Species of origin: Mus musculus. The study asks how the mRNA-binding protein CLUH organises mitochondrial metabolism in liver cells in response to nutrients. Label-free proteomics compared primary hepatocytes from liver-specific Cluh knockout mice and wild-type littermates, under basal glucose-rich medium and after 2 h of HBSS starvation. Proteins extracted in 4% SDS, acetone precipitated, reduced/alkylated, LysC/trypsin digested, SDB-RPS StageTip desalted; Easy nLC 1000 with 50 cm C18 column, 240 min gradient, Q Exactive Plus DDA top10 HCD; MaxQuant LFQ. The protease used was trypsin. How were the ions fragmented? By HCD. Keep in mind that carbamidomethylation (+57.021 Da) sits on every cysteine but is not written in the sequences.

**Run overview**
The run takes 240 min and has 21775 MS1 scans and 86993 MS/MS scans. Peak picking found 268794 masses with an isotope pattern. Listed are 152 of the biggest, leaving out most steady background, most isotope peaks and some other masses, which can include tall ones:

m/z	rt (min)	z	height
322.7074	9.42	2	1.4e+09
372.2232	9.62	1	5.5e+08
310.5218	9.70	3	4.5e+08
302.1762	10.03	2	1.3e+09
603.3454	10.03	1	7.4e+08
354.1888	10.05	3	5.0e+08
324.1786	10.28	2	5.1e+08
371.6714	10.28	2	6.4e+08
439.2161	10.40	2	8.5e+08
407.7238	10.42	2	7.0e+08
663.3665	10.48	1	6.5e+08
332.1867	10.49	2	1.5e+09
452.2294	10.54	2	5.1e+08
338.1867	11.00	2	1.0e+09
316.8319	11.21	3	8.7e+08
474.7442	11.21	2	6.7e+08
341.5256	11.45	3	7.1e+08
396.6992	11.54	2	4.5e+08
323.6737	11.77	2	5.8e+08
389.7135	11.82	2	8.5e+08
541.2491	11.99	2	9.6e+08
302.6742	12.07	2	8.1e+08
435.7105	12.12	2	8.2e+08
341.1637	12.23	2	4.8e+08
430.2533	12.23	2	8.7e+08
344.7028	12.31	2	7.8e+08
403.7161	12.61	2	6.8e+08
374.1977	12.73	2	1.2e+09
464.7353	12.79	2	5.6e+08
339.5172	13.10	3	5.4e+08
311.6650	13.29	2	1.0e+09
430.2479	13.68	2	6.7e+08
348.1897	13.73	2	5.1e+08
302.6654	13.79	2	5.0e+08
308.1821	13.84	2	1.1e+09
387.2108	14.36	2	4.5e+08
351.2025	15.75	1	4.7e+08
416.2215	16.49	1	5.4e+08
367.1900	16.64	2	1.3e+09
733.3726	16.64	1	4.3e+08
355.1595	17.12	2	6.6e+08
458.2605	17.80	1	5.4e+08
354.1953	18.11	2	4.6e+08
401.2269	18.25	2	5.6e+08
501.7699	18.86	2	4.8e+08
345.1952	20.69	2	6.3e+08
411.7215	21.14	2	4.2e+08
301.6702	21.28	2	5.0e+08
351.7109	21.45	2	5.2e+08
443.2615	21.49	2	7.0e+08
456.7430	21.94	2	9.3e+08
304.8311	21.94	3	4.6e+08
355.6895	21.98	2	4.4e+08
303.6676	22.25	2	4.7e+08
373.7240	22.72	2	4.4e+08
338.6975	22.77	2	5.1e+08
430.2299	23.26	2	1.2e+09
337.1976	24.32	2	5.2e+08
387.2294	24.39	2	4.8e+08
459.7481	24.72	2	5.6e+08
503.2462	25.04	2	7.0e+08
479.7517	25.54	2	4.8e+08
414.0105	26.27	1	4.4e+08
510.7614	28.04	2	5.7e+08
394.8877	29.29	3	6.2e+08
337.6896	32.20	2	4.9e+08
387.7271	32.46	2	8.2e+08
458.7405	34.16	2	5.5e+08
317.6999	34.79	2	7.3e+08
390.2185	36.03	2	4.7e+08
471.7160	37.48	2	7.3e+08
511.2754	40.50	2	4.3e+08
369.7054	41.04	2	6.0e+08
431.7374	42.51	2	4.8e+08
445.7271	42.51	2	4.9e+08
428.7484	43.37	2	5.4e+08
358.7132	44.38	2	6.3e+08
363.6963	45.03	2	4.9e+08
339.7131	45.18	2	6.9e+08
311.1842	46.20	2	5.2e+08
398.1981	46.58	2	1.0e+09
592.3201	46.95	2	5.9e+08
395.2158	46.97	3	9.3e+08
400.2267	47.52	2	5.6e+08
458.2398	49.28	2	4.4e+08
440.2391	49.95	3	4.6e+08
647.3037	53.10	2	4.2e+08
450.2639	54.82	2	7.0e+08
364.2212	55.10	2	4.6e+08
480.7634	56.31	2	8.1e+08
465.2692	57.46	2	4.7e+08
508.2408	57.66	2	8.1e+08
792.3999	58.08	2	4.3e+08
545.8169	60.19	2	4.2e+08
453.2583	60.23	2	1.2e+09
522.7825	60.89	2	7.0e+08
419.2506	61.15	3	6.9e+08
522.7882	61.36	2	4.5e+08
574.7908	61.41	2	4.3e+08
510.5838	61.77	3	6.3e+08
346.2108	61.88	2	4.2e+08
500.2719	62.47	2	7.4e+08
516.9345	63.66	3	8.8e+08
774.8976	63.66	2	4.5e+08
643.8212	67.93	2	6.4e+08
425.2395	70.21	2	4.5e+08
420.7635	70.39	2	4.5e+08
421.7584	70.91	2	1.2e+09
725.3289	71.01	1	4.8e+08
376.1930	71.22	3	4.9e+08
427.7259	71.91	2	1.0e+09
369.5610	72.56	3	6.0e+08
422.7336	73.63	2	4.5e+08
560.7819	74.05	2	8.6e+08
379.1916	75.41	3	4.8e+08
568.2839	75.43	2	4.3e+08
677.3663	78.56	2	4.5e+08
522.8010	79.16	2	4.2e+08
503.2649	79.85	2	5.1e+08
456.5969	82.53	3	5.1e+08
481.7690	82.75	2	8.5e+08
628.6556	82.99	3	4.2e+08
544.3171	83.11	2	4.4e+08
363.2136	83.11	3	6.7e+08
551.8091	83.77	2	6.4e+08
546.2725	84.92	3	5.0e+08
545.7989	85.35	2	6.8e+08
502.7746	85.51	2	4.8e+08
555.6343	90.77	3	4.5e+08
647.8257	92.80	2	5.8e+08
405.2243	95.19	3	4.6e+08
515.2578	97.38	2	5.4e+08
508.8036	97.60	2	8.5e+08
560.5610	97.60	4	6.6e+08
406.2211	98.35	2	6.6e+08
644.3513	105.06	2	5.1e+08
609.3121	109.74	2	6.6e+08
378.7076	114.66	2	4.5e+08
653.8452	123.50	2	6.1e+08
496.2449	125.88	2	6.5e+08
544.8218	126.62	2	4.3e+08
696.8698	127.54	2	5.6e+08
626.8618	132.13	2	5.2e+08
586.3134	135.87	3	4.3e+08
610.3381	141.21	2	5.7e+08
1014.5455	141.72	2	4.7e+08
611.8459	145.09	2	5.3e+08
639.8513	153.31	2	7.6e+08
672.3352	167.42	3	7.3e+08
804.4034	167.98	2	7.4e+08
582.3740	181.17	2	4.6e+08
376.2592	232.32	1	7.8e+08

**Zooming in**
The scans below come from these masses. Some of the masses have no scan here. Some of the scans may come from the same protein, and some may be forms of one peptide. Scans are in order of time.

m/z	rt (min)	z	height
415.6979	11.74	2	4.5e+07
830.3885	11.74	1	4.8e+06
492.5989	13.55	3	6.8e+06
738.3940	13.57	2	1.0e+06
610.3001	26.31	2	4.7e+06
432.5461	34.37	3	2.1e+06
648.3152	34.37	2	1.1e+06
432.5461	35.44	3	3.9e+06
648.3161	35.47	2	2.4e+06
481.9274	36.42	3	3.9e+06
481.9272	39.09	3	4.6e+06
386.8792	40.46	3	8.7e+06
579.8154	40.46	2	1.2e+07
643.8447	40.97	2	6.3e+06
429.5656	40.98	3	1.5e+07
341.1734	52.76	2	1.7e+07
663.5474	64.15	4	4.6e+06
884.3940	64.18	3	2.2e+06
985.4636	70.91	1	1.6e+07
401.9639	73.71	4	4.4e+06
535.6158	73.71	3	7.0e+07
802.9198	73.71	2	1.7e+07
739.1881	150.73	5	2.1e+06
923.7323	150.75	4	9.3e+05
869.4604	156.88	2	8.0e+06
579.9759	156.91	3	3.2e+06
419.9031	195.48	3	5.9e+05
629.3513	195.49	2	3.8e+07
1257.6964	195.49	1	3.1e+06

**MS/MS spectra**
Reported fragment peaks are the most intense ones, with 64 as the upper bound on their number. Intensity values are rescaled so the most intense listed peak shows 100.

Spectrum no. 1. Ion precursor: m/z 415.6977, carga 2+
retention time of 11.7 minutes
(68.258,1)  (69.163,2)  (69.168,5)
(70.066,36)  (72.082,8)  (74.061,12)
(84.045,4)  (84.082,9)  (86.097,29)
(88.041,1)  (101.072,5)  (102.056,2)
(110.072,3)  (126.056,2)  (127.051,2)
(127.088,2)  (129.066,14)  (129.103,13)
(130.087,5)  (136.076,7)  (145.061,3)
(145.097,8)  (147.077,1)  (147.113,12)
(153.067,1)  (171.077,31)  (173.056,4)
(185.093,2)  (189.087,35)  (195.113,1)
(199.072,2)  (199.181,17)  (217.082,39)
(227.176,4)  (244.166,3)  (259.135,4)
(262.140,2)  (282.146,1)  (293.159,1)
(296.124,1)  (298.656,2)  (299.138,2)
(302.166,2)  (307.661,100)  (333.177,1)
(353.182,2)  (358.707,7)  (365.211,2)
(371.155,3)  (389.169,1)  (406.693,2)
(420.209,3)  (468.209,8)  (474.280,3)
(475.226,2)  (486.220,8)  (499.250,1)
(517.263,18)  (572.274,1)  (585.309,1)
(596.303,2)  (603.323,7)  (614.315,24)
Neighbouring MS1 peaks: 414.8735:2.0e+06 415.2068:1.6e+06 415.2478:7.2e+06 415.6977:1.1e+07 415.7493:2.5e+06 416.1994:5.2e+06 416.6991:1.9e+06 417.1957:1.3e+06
Peak assignments: 70.066 [imm. P], 74.061 [a1], 84.082 [imm. K-NH3], 88.041 [imm. D], 129.103 [y1-H2O], 130.087 [y1-NH3], 147.113 [y1], 185.093 [int PS], 189.087 [a2], 195.113 [int PP], 199.072 [b2-H2O], 217.082 [b2], 259.135 [y5^2+], 262.140 [y2], 282.146 [int PPS], 296.124 [b3-H2O], 298.656 [y6-H2O^2+], 307.661 [y6^2+], 333.177 [y3], 353.182 [int PPSA], 371.155 [int PSAD], 406.693 [p-H2O^2+], 420.209 [y4], 468.209 [int PPSAD], 499.250 [y5-H2O], 517.263 [y5], 596.303 [y6-H2O], 614.315 [y6]
Call: TDPPSADK [confident, 99%]

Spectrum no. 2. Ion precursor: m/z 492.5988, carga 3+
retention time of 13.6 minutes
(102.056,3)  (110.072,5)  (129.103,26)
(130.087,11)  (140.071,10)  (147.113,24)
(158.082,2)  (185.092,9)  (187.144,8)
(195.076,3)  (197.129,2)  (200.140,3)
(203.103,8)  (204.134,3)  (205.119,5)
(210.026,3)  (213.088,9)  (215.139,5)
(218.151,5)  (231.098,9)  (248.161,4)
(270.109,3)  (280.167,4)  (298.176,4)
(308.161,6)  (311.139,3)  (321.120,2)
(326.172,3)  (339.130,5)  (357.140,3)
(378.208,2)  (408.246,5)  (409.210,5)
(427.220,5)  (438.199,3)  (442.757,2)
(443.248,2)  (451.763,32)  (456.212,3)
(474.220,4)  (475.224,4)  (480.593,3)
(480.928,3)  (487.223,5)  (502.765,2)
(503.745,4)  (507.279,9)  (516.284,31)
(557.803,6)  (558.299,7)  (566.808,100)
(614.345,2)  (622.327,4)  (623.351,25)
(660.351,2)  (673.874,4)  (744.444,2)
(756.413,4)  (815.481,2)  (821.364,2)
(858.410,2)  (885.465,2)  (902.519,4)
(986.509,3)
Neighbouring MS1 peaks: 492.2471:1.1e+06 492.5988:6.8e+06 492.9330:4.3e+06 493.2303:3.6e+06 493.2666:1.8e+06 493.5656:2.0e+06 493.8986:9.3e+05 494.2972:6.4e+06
Peak assignments: 102.056 [a1], 129.103 [y1-H2O], 130.087 [y1-NH3], 147.113 [y1], 187.144 [int TI-CO], 197.129 [int TI-H2O], 203.103 [a2], 213.088 [b2-H2O], 215.139 [int TI], 231.098 [b2], 326.172 [b3-H2O], 378.208 [y10^3+], 408.246 [y7^2+], 427.220 [b4-H2O], 442.757 [y8-H2O^2+], 443.248 [y8-NH3^2+], 451.763 [y8^2+], 507.279 [y9-H2O^2+], 516.284 [y9^2+], 557.803 [y10-H2O^2+], 558.299 [y10-NH3^2+], 566.808 [y10^2+], 614.345 [y11-H2O^2+], 623.351 [y11^2+], 673.874 [y12^2+], 744.444 [y6], 815.481 [y7], 902.519 [y8]
Call: ETITESAGRQQKK [confident, 99%]

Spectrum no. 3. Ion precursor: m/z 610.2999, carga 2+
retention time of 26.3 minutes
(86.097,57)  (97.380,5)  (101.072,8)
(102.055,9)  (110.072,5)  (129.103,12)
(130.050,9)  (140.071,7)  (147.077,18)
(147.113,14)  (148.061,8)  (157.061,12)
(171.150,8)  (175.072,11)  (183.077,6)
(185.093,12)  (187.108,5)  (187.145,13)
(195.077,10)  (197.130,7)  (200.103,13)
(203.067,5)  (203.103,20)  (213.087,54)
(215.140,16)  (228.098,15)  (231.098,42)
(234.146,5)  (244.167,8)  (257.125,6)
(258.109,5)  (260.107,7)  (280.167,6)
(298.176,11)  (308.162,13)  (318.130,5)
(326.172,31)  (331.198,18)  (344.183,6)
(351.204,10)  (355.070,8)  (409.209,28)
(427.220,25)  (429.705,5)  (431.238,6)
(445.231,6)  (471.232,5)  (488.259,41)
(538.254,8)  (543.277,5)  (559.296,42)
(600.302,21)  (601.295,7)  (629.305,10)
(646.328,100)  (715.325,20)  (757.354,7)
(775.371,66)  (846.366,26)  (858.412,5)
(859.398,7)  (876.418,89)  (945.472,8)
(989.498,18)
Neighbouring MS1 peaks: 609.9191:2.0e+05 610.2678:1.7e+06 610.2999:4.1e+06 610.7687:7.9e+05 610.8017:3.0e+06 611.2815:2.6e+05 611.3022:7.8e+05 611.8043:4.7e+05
Against scan 2, this peptide measures about 256.19 Da lighter. The peaks in common include scan 2's b2. Shifted by that mass: that scan's y6 to 488.259 (y4 here), y7 to 559.296 (y5 here), y8 to 646.328 (y6 here).
Peak assignments: 86.097 [imm. L/I], 101.072 [imm. Q], 102.055 [a1], 130.050 [y1-NH3], 147.077 [y1], 187.145 [int TI-CO], 197.130 [int TI-H2O], 203.103 [a2], 213.087 [b2-H2O], 215.140 [int TI], 231.098 [b2], 257.125 [y2-H2O], 258.109 [y2-NH3], 318.130 [int TES], 326.172 [b3-H2O], 344.183 [b3], 427.220 [b4-H2O], 429.705 [y8-H2O^2+], 431.238 [y3], 445.231 [b4], 471.232 [y4-NH3], 488.259 [y4], 559.296 [y5], 601.295 [p-H2O^2+], 629.305 [y6-NH3], 646.328 [y6], 757.354 [y7-H2O], 775.371 [y7], 858.412 [y8-H2O], 859.398 [y8-NH3], 876.418 [y8], 945.472 [b9], 989.498 [y9]
Call: ETITESAGRQQ [confident, 99%]

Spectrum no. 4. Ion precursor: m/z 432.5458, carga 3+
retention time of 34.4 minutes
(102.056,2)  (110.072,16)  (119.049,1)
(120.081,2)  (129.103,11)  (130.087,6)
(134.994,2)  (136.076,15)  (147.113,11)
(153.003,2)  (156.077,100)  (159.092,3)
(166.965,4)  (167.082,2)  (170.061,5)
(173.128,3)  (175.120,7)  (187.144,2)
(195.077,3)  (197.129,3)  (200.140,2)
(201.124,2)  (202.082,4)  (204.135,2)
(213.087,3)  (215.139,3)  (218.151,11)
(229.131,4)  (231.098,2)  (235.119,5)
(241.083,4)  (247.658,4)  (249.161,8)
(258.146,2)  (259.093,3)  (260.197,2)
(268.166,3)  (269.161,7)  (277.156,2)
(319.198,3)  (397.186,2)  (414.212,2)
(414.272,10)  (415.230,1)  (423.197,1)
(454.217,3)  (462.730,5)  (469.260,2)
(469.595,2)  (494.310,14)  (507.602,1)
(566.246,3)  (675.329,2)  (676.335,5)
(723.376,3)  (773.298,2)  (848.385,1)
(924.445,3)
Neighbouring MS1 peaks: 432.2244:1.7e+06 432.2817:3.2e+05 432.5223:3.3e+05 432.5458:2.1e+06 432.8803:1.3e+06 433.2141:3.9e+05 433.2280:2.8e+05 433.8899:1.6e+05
Peak assignments: 102.056 [a1], 110.072 [imm. H], 129.103 [y1-H2O], 130.087 [y1-NH3], 147.113 [y1], 231.098 [a2], 241.083 [b2-H2O], 247.658 [y4^2+], 259.093 [b2], 260.197 [y2], 454.217 [y8-NH3^2+], 462.730 [y8^2+], 494.310 [y4]
Call: EEISDNNPHLK [confident, 99%]

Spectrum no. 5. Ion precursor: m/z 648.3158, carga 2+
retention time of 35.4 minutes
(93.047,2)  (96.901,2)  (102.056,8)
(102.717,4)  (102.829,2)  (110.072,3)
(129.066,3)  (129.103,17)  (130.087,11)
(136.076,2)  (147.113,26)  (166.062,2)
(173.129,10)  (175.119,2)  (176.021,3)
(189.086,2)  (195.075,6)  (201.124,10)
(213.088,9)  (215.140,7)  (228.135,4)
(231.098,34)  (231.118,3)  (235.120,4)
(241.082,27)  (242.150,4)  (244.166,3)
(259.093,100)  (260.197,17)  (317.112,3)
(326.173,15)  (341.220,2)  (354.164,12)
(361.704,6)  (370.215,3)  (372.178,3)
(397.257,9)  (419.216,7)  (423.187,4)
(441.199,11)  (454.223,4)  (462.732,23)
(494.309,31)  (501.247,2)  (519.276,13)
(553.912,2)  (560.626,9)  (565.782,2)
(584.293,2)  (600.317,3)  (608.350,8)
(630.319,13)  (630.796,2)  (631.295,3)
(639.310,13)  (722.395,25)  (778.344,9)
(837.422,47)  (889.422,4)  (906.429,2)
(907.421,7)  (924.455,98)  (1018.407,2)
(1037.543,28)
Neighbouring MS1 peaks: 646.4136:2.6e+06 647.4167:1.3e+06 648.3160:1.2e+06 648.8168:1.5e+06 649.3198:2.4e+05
Same neutral mass as scan 4, at another charge. The peaks in common include scan 4's b2, y1, y2, y4 and y8^2+.
Peak assignments: 102.056 [a1], 110.072 [imm. H], 129.103 [y1-H2O], 130.087 [y1-NH3], 147.113 [y1], 173.129 [int IS-CO], 201.124 [int IS], 231.098 [a2], 235.120 [int PH], 241.082 [b2-H2O], 259.093 [b2], 260.197 [y2], 317.112 [int SDN], 354.164 [b3-H2O], 361.704 [y6^2+], 372.178 [b3], 397.257 [y3], 419.216 [y7^2+], 441.199 [b4-H2O], 454.223 [y8-NH3^2+], 462.732 [y8^2+], 494.309 [y4], 519.276 [y9^2+], 608.350 [y5], 639.310 [p-H2O^2+], 722.395 [y6], 837.422 [y7], 907.421 [y8-NH3], 924.455 [y8], 1037.543 [y9]
Call: EEISDNNPHLK [confident, 99%]

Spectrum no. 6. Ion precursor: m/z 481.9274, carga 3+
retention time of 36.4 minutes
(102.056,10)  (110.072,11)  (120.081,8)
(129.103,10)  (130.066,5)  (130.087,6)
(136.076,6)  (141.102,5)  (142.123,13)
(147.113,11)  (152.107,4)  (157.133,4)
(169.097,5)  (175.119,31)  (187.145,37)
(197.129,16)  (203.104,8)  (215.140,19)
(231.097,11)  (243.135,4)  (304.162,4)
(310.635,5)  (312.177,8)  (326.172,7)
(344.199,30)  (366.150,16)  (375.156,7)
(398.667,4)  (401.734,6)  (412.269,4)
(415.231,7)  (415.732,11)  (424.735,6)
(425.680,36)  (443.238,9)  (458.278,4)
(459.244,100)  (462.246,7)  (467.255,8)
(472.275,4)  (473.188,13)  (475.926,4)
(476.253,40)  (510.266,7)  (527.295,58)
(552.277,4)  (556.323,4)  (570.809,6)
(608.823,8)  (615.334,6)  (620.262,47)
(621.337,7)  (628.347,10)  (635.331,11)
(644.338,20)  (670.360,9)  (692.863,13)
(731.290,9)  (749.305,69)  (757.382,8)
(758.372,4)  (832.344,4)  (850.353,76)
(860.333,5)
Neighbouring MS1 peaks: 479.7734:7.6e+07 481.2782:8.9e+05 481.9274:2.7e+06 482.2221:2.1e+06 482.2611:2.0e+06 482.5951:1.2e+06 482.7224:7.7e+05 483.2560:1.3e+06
Peak assignments: 102.056 [imm. E], 175.119 [y1], 304.162 [y2], 344.199 [y5^2+], 412.269 [b4], 443.238 [y3-NH3], 459.244 [y7^2+], 475.926 [p-H2O^3+], 476.253 [p-NH3^3+], 510.266 [b5-NH3], 527.295 [b5], 552.277 [y9^2+], 556.323 [y4-NH3], 570.809 [b10^2+], 608.823 [y10^2+], 628.347 [b6], 635.331 [b11^2+], 644.338 [y11^2+], 670.360 [y5-NH3], 757.382 [b7]
Call: RALADTENLRQ[+0.9840]R [confident, 99%]

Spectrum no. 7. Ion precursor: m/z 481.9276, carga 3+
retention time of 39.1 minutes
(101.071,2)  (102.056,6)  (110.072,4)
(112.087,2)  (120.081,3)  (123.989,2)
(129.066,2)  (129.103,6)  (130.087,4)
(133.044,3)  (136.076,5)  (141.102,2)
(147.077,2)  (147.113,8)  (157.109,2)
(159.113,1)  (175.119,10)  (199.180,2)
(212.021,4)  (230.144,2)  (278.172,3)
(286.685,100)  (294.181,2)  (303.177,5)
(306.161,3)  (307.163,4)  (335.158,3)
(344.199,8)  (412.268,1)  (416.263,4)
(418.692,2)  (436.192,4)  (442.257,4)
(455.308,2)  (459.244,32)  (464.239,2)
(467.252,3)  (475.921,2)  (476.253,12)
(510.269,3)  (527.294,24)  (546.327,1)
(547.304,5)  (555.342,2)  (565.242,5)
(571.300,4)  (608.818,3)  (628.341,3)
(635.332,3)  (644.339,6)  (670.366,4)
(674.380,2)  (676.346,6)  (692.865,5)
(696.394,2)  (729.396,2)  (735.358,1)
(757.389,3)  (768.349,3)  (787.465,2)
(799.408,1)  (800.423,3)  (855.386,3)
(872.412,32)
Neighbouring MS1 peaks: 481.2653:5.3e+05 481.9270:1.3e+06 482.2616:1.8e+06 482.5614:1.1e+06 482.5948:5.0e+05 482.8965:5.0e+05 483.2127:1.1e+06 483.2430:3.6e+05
Same precursor as scan 6, but 3 min later. A modification may sit on another residue here, which would move the fragments between the two sites. Recurring here: that scan's b6, b7, b11^2+, y1, y5^2+, y7^2+, y10^2+ and y11^2+.
Peak assignments: 101.071 [imm. Q], 102.056 [imm. E], 112.087 [imm. R-NH3], 157.109 [y1-H2O], 175.119 [y1], 230.144 [y3^2+], 278.172 [y4-NH3^2+], 286.685 [y4^2+], 303.177 [y2], 306.161 [b6-NH3^2+], 344.199 [y5^2+], 412.268 [b4], 442.257 [y3-NH3], 459.244 [y7^2+], 475.921 [p-H2O^3+], 476.253 [p-NH3^3+], 510.269 [b5-NH3], 527.294 [b5], 555.342 [y4-NH3], 571.300 [b10^2+], 608.818 [y10^2+], 628.341 [b6], 635.332 [b11^2+], 644.339 [y11^2+], 670.366 [y5-NH3], 757.389 [b7], 799.408 [y6-NH3], 855.386 [b8-NH3], 872.412 [b8]
Call: RALADTEN[+0.9840]LRQR [confident, 99%]

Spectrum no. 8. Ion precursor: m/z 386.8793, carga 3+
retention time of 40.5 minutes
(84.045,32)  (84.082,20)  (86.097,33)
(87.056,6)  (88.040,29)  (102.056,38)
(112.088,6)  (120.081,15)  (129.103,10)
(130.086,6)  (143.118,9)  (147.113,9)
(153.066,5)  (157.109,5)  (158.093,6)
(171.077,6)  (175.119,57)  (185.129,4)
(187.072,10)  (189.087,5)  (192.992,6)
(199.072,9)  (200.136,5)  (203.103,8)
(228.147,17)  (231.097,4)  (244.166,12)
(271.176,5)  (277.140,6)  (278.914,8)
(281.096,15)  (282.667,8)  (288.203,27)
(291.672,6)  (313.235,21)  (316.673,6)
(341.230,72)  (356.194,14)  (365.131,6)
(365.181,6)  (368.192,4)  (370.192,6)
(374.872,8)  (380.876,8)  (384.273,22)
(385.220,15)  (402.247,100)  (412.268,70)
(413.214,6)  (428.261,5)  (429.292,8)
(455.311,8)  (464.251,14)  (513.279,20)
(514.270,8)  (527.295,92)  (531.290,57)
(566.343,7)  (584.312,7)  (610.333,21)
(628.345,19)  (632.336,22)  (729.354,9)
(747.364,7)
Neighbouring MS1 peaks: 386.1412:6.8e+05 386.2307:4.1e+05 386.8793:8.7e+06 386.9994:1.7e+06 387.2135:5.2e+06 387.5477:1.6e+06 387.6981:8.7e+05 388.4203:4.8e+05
Compared with scan 6, the neutral mass is about 285.14 Da lighter. The peaks in common include scan 6's b4, b5, b6 and y1. Shifted by that mass, divided by the ion's charge: scan 6's y7^2+ to 316.673 (y5^2+ here).
Peak assignments: 84.045 [imm. E-H2O], 86.097 [imm. L/I], 87.056 [imm. N], 88.040 [imm. D], 102.056 [imm. E], 112.088 [imm. R-NH3], 157.109 [y1-H2O], 158.093 [y1-NH3], 175.119 [y1], 185.129 [int AL], 187.072 [int AD], 203.103 [int TE-CO], 228.147 [b2], 231.097 [int TE], 271.176 [y2-NH3], 288.203 [y2], 313.235 [a3], 316.673 [y5^2+], 341.230 [b3], 365.181 [y6-H2O^2+], 370.192 [b7-H2O^2+], 380.876 [p-H2O^3+], 384.273 [a4], 385.220 [y3-NH3], 402.247 [y3], 412.268 [b4], 513.279 [y4-H2O], 527.295 [b5], 531.290 [y4], 610.333 [b6-H2O], 628.345 [b6], 632.336 [y5], 729.354 [y6-H2O], 747.364 [y6]
Call: RALADTENLR [confident, 99%]

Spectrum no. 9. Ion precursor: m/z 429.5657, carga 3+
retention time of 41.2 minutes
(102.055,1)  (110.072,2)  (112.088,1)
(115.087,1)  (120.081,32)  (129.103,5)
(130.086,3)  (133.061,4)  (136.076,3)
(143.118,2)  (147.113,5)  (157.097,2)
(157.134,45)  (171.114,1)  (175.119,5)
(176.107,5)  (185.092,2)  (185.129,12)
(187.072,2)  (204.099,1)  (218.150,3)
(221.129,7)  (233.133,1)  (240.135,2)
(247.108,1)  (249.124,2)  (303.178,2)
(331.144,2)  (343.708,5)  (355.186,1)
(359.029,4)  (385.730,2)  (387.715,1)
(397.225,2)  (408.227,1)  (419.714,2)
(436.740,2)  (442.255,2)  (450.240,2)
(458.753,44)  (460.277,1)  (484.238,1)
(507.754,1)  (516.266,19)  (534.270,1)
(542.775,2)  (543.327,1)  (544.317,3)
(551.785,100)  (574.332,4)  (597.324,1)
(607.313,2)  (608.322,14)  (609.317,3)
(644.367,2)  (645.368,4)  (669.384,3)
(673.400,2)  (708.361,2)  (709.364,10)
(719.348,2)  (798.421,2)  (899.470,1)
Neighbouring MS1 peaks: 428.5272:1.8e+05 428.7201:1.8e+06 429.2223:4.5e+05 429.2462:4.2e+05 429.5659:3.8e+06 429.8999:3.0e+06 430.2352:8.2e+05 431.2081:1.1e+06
Peak assignments: 102.055 [imm. E], 112.088 [imm. R-NH3], 157.134 [a2], 175.119 [y1], 185.129 [b2], 187.072 [int AD], 303.178 [y2], 343.708 [y5^2+], 408.227 [y6^2+], 442.255 [y3-NH3], 450.240 [y7-NH3^2+], 458.753 [y7^2+], 507.754 [y8-NH3^2+], 516.266 [y8^2+], 542.775 [y9-H2O^2+], 551.785 [y9^2+], 608.322 [y10^2+], 669.384 [y5-NH3], 798.421 [y6-NH3], 899.470 [y7-NH3]
Call: ALADTENLRQR [confident, 99%]

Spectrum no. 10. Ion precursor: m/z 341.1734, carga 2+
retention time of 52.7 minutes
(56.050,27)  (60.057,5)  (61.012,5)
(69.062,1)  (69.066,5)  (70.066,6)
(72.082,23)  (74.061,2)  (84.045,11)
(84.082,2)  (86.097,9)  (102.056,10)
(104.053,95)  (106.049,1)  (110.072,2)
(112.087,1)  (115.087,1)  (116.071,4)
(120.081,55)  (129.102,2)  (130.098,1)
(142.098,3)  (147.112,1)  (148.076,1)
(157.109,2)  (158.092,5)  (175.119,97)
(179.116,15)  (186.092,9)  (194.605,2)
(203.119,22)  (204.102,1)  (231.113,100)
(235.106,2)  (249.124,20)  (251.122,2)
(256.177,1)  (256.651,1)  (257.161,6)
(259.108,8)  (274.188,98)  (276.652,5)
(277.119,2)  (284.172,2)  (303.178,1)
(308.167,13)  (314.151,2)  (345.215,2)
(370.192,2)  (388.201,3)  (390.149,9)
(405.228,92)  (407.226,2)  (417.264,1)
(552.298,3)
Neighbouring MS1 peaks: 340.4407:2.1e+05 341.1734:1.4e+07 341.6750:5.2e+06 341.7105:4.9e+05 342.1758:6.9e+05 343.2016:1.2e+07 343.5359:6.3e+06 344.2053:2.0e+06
Peak assignments: no assignments
Call: not identified

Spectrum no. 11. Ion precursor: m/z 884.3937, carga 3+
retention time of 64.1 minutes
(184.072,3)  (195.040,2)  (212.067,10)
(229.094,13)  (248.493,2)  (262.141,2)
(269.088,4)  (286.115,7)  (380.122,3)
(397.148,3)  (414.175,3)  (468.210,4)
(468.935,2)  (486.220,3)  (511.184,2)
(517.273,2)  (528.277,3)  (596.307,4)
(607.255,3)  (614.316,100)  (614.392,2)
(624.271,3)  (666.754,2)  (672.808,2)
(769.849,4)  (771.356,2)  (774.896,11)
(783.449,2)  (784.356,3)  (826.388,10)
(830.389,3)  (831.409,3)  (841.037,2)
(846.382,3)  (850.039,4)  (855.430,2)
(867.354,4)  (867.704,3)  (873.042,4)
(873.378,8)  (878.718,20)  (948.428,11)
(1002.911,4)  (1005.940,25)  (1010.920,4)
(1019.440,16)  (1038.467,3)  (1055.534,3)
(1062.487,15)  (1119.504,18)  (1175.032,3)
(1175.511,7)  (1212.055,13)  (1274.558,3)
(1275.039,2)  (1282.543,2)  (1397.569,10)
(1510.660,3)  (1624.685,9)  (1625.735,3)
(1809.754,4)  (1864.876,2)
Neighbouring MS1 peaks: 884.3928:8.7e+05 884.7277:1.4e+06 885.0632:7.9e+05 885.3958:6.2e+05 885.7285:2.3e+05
Peak assignments: 212.067 [b2-NH3], 229.094 [b2], 262.141 [y2], 269.088 [b3-NH3], 286.115 [b3], 397.148 [b4-NH3], 414.175 [b4], 468.210 [int PPSAD], 511.184 [b5-NH3], 528.277 [y10^2+], 596.307 [y6-H2O], 614.316 [y6], 624.271 [b6-NH3], 672.808 [y12^2+], 769.849 [y14^2+], 826.388 [y15^2+], 830.389 [y8], 846.382 [y23^3+], 867.354 [b8-H2O], 878.718 [p-NH3^3+], 948.428 [y17^2+], 1005.940 [y18^2+], 1010.920 [b18-NH3^2+], 1019.440 [b18^2+], 1055.534 [y10], 1062.487 [y19^2+], 1119.504 [y20^2+], 1175.032 [y21-NH3^2+], 1212.055 [y22^2+]
Call: NNGQNLDEDLGHCEPKTDPPSADK [confident, 99%]

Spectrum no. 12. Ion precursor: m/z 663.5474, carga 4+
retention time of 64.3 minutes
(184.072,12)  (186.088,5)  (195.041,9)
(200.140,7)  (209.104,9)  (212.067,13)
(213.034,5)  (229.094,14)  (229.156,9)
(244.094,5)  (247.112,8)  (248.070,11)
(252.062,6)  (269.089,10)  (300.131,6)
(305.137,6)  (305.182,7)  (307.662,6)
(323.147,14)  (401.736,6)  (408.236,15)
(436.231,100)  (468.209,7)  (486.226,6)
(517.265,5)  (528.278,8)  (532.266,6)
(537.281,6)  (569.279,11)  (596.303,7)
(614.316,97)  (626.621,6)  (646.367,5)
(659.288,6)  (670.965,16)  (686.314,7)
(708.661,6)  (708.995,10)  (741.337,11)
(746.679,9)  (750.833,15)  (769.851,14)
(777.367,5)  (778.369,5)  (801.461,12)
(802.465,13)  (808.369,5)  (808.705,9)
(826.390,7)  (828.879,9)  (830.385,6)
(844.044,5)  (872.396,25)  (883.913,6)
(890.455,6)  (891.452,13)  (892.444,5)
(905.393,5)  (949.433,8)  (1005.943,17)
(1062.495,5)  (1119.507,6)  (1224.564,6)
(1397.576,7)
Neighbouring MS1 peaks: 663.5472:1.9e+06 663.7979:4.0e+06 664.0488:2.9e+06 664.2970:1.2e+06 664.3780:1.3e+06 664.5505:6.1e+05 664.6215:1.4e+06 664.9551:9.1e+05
Same neutral mass as scan 11, at another charge and at about the same time. Recurring here: that scan's y6, y8, y10^2+, y14^2+, y15^2+, y18^2+, y19^2+ and y20^2+.
Peak assignments: 212.067 [b2-NH3], 229.094 [b2], 269.089 [b3-NH3], 300.131 [int NGQ], 307.662 [y6^2+], 468.209 [int PPSAD], 517.265 [y5], 528.278 [y10^2+], 596.303 [y6-H2O], 614.316 [y6], 659.288 [p-NH3^4+], 670.965 [y18^3+], 708.661 [y19^3+], 708.995 [y19^3+ M+1], 741.337 [y13^2+], 746.679 [y20^3+], 769.851 [y14^2+], 808.369 [y22^3+], 808.705 [y22^3+ M+1], 826.390 [y15^2+], 830.385 [y8], 883.913 [y16^2+], 1005.943 [y18^2+], 1062.495 [y19^2+], 1119.507 [y20^2+]
Call: NNGQNLDEDLGHCEPKTDPPSADK [confident, 99%]

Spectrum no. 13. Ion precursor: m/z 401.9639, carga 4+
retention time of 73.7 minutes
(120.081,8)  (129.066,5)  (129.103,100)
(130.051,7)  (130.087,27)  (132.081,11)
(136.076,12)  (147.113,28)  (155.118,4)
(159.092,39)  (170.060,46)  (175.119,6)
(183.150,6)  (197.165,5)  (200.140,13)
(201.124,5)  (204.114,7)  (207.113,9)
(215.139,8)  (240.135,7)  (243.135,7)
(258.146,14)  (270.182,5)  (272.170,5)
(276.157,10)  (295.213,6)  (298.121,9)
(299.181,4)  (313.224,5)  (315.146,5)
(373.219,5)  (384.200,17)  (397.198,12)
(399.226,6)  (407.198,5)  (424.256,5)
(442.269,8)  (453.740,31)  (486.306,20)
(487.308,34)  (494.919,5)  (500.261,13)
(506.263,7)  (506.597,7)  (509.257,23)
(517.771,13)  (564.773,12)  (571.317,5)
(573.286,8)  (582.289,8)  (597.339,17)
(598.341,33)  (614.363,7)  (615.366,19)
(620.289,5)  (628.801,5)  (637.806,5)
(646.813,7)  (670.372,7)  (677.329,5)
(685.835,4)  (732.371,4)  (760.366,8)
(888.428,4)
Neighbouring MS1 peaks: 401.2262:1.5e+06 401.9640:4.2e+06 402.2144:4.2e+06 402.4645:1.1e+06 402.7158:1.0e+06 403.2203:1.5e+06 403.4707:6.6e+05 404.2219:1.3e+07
Peak assignments: 129.103 [y1-H2O], 130.087 [y1-NH3], 147.113 [y1], 200.140 [b2], 258.146 [y2-H2O], 276.157 [y2], 295.213 [b3-H2O], 313.224 [b3], 397.198 [y6^2+], 407.198 [y3], 424.256 [b4-H2O], 442.269 [b4], 453.740 [y7^2+], 509.257 [y8-NH3^2+], 517.771 [y8^2+], 573.286 [y9-H2O^2+], 582.289 [y9^2+], 637.806 [y10-H2O^2+], 646.813 [y10^2+]
Call: AKLEEQLRETMEK [confident, 99%]

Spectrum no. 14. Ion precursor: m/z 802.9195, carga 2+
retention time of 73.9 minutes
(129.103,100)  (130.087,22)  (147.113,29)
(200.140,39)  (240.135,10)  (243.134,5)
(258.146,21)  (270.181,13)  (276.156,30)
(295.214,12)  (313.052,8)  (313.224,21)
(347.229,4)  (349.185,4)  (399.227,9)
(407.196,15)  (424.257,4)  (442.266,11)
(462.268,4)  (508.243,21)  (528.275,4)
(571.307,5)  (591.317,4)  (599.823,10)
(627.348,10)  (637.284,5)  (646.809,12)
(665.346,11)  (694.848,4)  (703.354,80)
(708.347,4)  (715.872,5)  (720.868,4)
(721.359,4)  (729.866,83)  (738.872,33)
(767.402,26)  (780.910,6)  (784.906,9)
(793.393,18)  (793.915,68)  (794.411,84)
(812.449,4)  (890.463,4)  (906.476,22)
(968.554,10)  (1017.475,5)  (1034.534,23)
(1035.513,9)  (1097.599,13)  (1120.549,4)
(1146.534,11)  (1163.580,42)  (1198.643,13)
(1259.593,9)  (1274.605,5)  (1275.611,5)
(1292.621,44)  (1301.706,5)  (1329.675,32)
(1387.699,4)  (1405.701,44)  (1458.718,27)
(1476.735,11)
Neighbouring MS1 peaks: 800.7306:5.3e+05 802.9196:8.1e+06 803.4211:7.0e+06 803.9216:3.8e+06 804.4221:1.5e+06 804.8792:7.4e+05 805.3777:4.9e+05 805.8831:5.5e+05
Same neutral mass as scan 13, in a different charge state and at about the same time. The peaks in common include that scan's b2, b3, b4, y1, y2, y3 and y10^2+.
Peak assignments: 129.103 [y1-H2O], 130.087 [y1-NH3], 147.113 [y1], 200.140 [b2], 243.134 [int LE], 258.146 [y2-H2O], 276.156 [y2], 295.214 [b3-H2O], 313.224 [b3], 407.196 [y3], 424.257 [b4-H2O], 442.266 [b4], 508.243 [y4], 571.307 [b5], 591.317 [b10-NH3^2+], 599.823 [b10^2+], 637.284 [y5], 646.809 [y10^2+], 665.346 [b11^2+], 694.848 [y11-NH3^2+], 703.354 [y11^2+], 720.868 [b12-H2O^2+], 721.359 [b12-NH3^2+], 729.866 [b12^2+], 767.402 [y12^2+], 793.393 [y6], 793.915 [p-H2O^2+], 794.411 [p-NH3^2+], 812.449 [b7], 906.476 [y7], 968.554 [b8], 1034.534 [y8], 1097.599 [b9], 1146.534 [y9-NH3], 1163.580 [y9], 1198.643 [b10], 1274.605 [y10-H2O], 1275.611 [y10-NH3], 1292.621 [y10], 1329.675 [b11], 1387.699 [y11-H2O], 1405.701 [y11], 1458.718 [b12]
Call: AKLEEQLRETMEK [confident, 99%]

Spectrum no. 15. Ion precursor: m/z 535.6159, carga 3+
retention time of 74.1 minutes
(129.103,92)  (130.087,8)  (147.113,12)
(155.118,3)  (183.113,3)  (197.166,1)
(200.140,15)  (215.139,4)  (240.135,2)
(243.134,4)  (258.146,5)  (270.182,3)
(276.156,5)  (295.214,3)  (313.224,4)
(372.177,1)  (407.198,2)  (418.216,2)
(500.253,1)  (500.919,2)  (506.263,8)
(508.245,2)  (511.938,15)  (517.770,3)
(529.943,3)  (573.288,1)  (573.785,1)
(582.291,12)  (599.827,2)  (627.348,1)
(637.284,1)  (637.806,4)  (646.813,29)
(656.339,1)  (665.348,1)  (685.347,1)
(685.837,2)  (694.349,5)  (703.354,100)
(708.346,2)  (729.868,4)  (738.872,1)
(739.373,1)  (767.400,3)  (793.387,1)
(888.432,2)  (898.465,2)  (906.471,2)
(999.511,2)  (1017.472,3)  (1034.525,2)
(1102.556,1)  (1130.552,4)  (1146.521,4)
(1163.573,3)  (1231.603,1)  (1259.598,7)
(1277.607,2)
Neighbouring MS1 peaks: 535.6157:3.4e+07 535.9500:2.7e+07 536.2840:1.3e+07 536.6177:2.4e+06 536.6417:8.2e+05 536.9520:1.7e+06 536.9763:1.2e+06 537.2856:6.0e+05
Same neutral mass as scan 13, at another charge and at about the same time. Shared peaks include scan 13's b2, b3, y1, y2, y3, y8^2+, y9^2+ and y10^2+.
Peak assignments: 129.103 [y1-H2O], 130.087 [y1-NH3], 147.113 [y1], 183.113 [b2-NH3], 200.140 [b2], 215.139 [int LE-CO], 243.134 [int LE], 258.146 [y2-H2O], 276.156 [y2], 295.214 [b3-H2O], 313.224 [b3], 372.177 [int LEE], 407.198 [y3], 508.245 [y4], 511.938 [y12^3+], 517.770 [y8^2+], 529.943 [p-NH3^3+], 573.288 [y9-H2O^2+], 573.785 [y9-H2O^2+ M+1], 582.291 [y9^2+], 599.827 [b10^2+], 637.284 [y5], 637.806 [y10-H2O^2+], 646.813 [y10^2+], 656.339 [b11-H2O^2+], 665.348 [b11^2+], 694.349 [y11-H2O^2+], 703.354 [y11^2+], 729.868 [b12^2+], 767.400 [y12^2+], 793.387 [y6], 906.471 [y7], 1034.525 [y8], 1163.573 [y9]
Call: AKLEEQLRETMEK [confident, 99%]

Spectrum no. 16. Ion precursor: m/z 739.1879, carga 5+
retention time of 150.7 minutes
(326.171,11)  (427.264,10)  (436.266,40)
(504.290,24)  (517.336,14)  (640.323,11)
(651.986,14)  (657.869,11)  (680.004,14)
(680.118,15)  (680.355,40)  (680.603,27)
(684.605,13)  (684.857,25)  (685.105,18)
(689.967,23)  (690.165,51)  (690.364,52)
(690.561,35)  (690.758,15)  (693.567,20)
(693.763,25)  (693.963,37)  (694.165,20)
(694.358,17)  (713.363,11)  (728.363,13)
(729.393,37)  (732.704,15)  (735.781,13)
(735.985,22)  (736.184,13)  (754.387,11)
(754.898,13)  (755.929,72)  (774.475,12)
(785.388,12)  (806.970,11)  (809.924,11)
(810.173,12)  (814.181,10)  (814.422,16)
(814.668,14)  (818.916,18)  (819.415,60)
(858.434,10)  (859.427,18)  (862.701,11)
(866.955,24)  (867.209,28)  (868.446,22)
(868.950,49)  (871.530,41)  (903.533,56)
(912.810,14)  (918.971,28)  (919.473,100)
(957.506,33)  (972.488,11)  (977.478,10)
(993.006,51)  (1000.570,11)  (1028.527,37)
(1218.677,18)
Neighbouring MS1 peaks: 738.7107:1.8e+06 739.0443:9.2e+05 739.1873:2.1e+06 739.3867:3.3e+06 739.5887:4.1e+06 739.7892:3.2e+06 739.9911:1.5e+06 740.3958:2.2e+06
Peak assignments: 326.171 [b3], 427.264 [y9-H2O^2+], 436.266 [y9^2+], 504.290 [y15^3+], 517.336 [y5], 657.869 [y13^2+], 693.567 [y32^5+], 693.763 [y32^5+ M+1], 693.963 [y32^5+ M+2], 694.165 [y32^5+ M+3], 735.781 [p-NH3^5+], 735.985 [p-NH3^5+ M+1], 736.184 [p-NH3^5+ M+2], 755.929 [y15^2+], 774.475 [y8], 871.530 [y9], 957.506 [b9], 972.488 [b17^2+], 1000.570 [y10]
Call: LDPIGAKFDPYEHEALFHTPVEGKEPGTVALVSK [fairly confident, 90%]

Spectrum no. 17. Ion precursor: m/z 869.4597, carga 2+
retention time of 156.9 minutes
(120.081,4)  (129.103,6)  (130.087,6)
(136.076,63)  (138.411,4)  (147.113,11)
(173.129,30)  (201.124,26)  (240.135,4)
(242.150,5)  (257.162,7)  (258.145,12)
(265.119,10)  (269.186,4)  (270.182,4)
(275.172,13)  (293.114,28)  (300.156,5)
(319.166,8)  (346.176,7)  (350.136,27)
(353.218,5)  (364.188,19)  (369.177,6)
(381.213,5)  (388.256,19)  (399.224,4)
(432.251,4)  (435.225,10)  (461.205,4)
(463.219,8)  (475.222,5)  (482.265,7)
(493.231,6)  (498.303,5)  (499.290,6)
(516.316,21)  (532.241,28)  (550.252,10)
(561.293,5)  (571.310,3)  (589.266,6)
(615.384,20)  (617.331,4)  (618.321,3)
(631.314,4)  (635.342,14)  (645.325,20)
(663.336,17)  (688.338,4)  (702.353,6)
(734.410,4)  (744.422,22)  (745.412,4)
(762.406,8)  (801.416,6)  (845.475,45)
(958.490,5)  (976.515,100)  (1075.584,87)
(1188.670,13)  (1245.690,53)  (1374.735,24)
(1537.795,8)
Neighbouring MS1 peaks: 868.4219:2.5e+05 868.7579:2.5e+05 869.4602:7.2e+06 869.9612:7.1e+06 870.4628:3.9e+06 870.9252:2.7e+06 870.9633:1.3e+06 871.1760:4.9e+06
Peak assignments: 129.103 [y1-H2O], 130.087 [y1-NH3], 136.076 [imm. Y], 147.113 [y1], 173.129 [a2], 201.124 [b2], 242.150 [int QI], 257.162 [y2-H2O], 258.145 [y2-NH3], 265.119 [int YE-CO], 270.182 [int GLV], 275.172 [y2], 293.114 [int YE], 300.156 [int EGL], 346.176 [b3-H2O], 350.136 [int YEG], 364.188 [b3], 388.256 [y3], 399.224 [int EGLV], 461.205 [int VMTE], 463.219 [int LYEG], 475.222 [b4-H2O], 493.231 [b4], 498.303 [y4-H2O], 499.290 [y4-NH3], 516.316 [y4], 532.241 [b5-H2O], 550.252 [b5], 615.384 [y5], 635.342 [a6], 645.325 [b6-H2O], 663.336 [b6], 734.410 [a7], 744.422 [y6], 762.406 [b7], 845.475 [y7], 976.515 [y8], 1075.584 [y9], 1188.670 [y10], 1245.690 [y11], 1374.735 [y12], 1537.795 [y13]
Call: SLYEGLVMTEVQIQK [confident, 99%]

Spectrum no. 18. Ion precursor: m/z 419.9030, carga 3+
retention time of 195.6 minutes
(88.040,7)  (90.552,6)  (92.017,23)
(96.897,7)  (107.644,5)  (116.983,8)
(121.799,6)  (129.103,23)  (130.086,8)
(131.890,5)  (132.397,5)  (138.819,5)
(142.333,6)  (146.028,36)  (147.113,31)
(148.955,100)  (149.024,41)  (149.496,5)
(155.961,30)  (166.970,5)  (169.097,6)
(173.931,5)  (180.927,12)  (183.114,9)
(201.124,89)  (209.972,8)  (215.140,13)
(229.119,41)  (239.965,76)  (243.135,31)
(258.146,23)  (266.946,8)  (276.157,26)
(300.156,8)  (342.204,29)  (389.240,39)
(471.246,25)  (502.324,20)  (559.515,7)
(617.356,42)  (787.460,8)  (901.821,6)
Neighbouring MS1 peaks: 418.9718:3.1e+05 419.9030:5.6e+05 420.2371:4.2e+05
Peak assignments: 88.040 [a1], 129.103 [y1-H2O], 130.086 [y1-NH3], 147.113 [y1], 201.124 [a2], 215.140 [int LE-CO], 229.119 [b2], 243.135 [int LE], 258.146 [y2-H2O], 276.157 [y2], 300.156 [int EVA], 342.204 [b3], 389.240 [y3], 471.246 [b4], 502.324 [y4], 617.356 [y5], 787.460 [y7]
Call: DLLEVADILEK [confident, 99%]

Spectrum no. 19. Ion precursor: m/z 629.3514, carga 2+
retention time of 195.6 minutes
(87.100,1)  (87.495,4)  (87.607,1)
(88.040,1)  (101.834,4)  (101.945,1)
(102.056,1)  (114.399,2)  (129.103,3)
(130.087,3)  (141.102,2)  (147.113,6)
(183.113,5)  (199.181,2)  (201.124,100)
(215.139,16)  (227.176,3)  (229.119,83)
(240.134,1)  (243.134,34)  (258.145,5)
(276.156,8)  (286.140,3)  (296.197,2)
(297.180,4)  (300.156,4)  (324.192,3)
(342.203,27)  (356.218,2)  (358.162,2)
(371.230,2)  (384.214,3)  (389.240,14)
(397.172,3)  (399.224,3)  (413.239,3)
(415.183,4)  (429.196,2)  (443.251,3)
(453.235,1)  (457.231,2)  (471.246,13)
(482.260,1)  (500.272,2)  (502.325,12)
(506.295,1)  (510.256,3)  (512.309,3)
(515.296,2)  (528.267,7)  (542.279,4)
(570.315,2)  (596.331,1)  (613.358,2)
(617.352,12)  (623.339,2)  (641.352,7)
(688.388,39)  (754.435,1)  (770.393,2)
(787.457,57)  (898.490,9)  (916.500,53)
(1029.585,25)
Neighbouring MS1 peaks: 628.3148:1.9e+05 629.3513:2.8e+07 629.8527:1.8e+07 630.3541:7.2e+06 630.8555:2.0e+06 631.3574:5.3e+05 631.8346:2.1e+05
Same neutral mass as scan 18, in a different charge state and at about the same time. Shared peaks include scan 18's b3, b4, y1, y2, y3, y4, y5 and y7.
Peak assignments: 88.040 [a1], 102.056 [imm. E], 129.103 [y1-H2O], 130.087 [y1-NH3], 147.113 [y1], 199.181 [int LL-CO], 201.124 [a2], 215.139 [int LE-CO], 227.176 [int LL], 229.119 [b2], 243.134 [int LE], 258.145 [y2-H2O], 276.156 [y2], 286.140 [int VAD], 300.156 [int EVA], 324.192 [b3-H2O], 342.203 [b3], 356.218 [int LLE], 371.230 [y3-H2O], 389.240 [y3], 399.224 [int VADI], 413.239 [int LEVA], 415.183 [int EVAD], 443.251 [a4], 453.235 [b4-H2O], 471.246 [b4], 502.325 [y4], 506.295 [y9-H2O^2+], 515.296 [y9^2+], 570.315 [b5], 613.358 [a6], 617.352 [y5], 623.339 [b6-H2O], 641.352 [b6], 688.388 [y6], 787.457 [y7], 898.490 [y8-H2O], 916.500 [y8], 1029.585 [y9]
Call: DLLEVADILEK [confident, 99%]

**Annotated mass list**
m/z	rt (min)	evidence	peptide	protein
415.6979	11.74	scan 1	TDPPSADK	Grpel1
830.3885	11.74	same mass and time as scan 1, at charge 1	TDPPSADK	Grpel1
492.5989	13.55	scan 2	ETITESAGRQQKK	Tmco1
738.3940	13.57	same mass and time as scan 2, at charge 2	ETITESAGRQQKK	Tmco1
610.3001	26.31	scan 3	ETITESAGRQQ	Tmco1
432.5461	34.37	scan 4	EEISDNNPHLK	Grpel1 (or a close relative)
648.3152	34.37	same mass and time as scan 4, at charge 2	EEISDNNPHLK	Grpel1 (or a close relative)
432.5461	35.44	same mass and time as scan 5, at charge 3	EEISDNNPHLK	Grpel1 (or a close relative)
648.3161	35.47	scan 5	EEISDNNPHLK	Grpel1 (or a close relative)
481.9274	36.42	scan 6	RALADTENLRQ[+0.9840]R	Grpel1
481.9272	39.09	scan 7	RALADTEN[+0.9840]LRQR	Grpel1
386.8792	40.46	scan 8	RALADTENLR	Grpel1
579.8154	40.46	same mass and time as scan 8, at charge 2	RALADTENLR	Grpel1
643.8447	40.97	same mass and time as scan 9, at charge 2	ALADTENLRQR	Grpel1
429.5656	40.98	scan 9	ALADTENLRQR	Grpel1
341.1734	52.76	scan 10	no label	-
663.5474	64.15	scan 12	NNGQNLDEDLGHCEPKTDPPSADK	Grpel1
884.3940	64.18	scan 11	NNGQNLDEDLGHCEPKTDPPSADK	Grpel1
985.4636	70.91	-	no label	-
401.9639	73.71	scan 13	AKLEEQLRETMEK	Grpel1
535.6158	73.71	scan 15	AKLEEQLRETMEK	Grpel1
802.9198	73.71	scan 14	AKLEEQLRETMEK	Grpel1
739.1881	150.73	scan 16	LDPIGAKFDPYEHEALFHTPVEGKEPGTVALVSK	Grpel1
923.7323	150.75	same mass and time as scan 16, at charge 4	LDPIGAKFDPYEHEALFHTPVEGKEPGTVALVSK	Grpel1
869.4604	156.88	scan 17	SLYEGLVMTEVQIQK	Grpel1
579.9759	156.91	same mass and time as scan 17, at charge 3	SLYEGLVMTEVQIQK	Grpel1
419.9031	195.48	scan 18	DLLEVADILEK	Grpel1
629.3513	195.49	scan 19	DLLEVADILEK	Grpel1
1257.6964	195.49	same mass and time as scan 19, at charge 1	DLLEVADILEK	Grpel1

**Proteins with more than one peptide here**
- Scans 1, 4, 5, 6, 7, 8, 9, 11, 12, 13, 14, 15, 16, 17, 18 and 19: 10 peptides of GrpE protein homolog 1, mitochondrial (Grpel1, Q99LP6). These scans cover residues 35-58, 65-77, 80-91, 110-120, 128-153 and 163-196 of its 217 residues. 1 of the peptides could also come from a close relative.
- Scans 2 and 3: 2 peptides of Calcium load-activated calcium channel (Tmco1, Q921L3). These scans cover residues 55-67 of its 188 residues.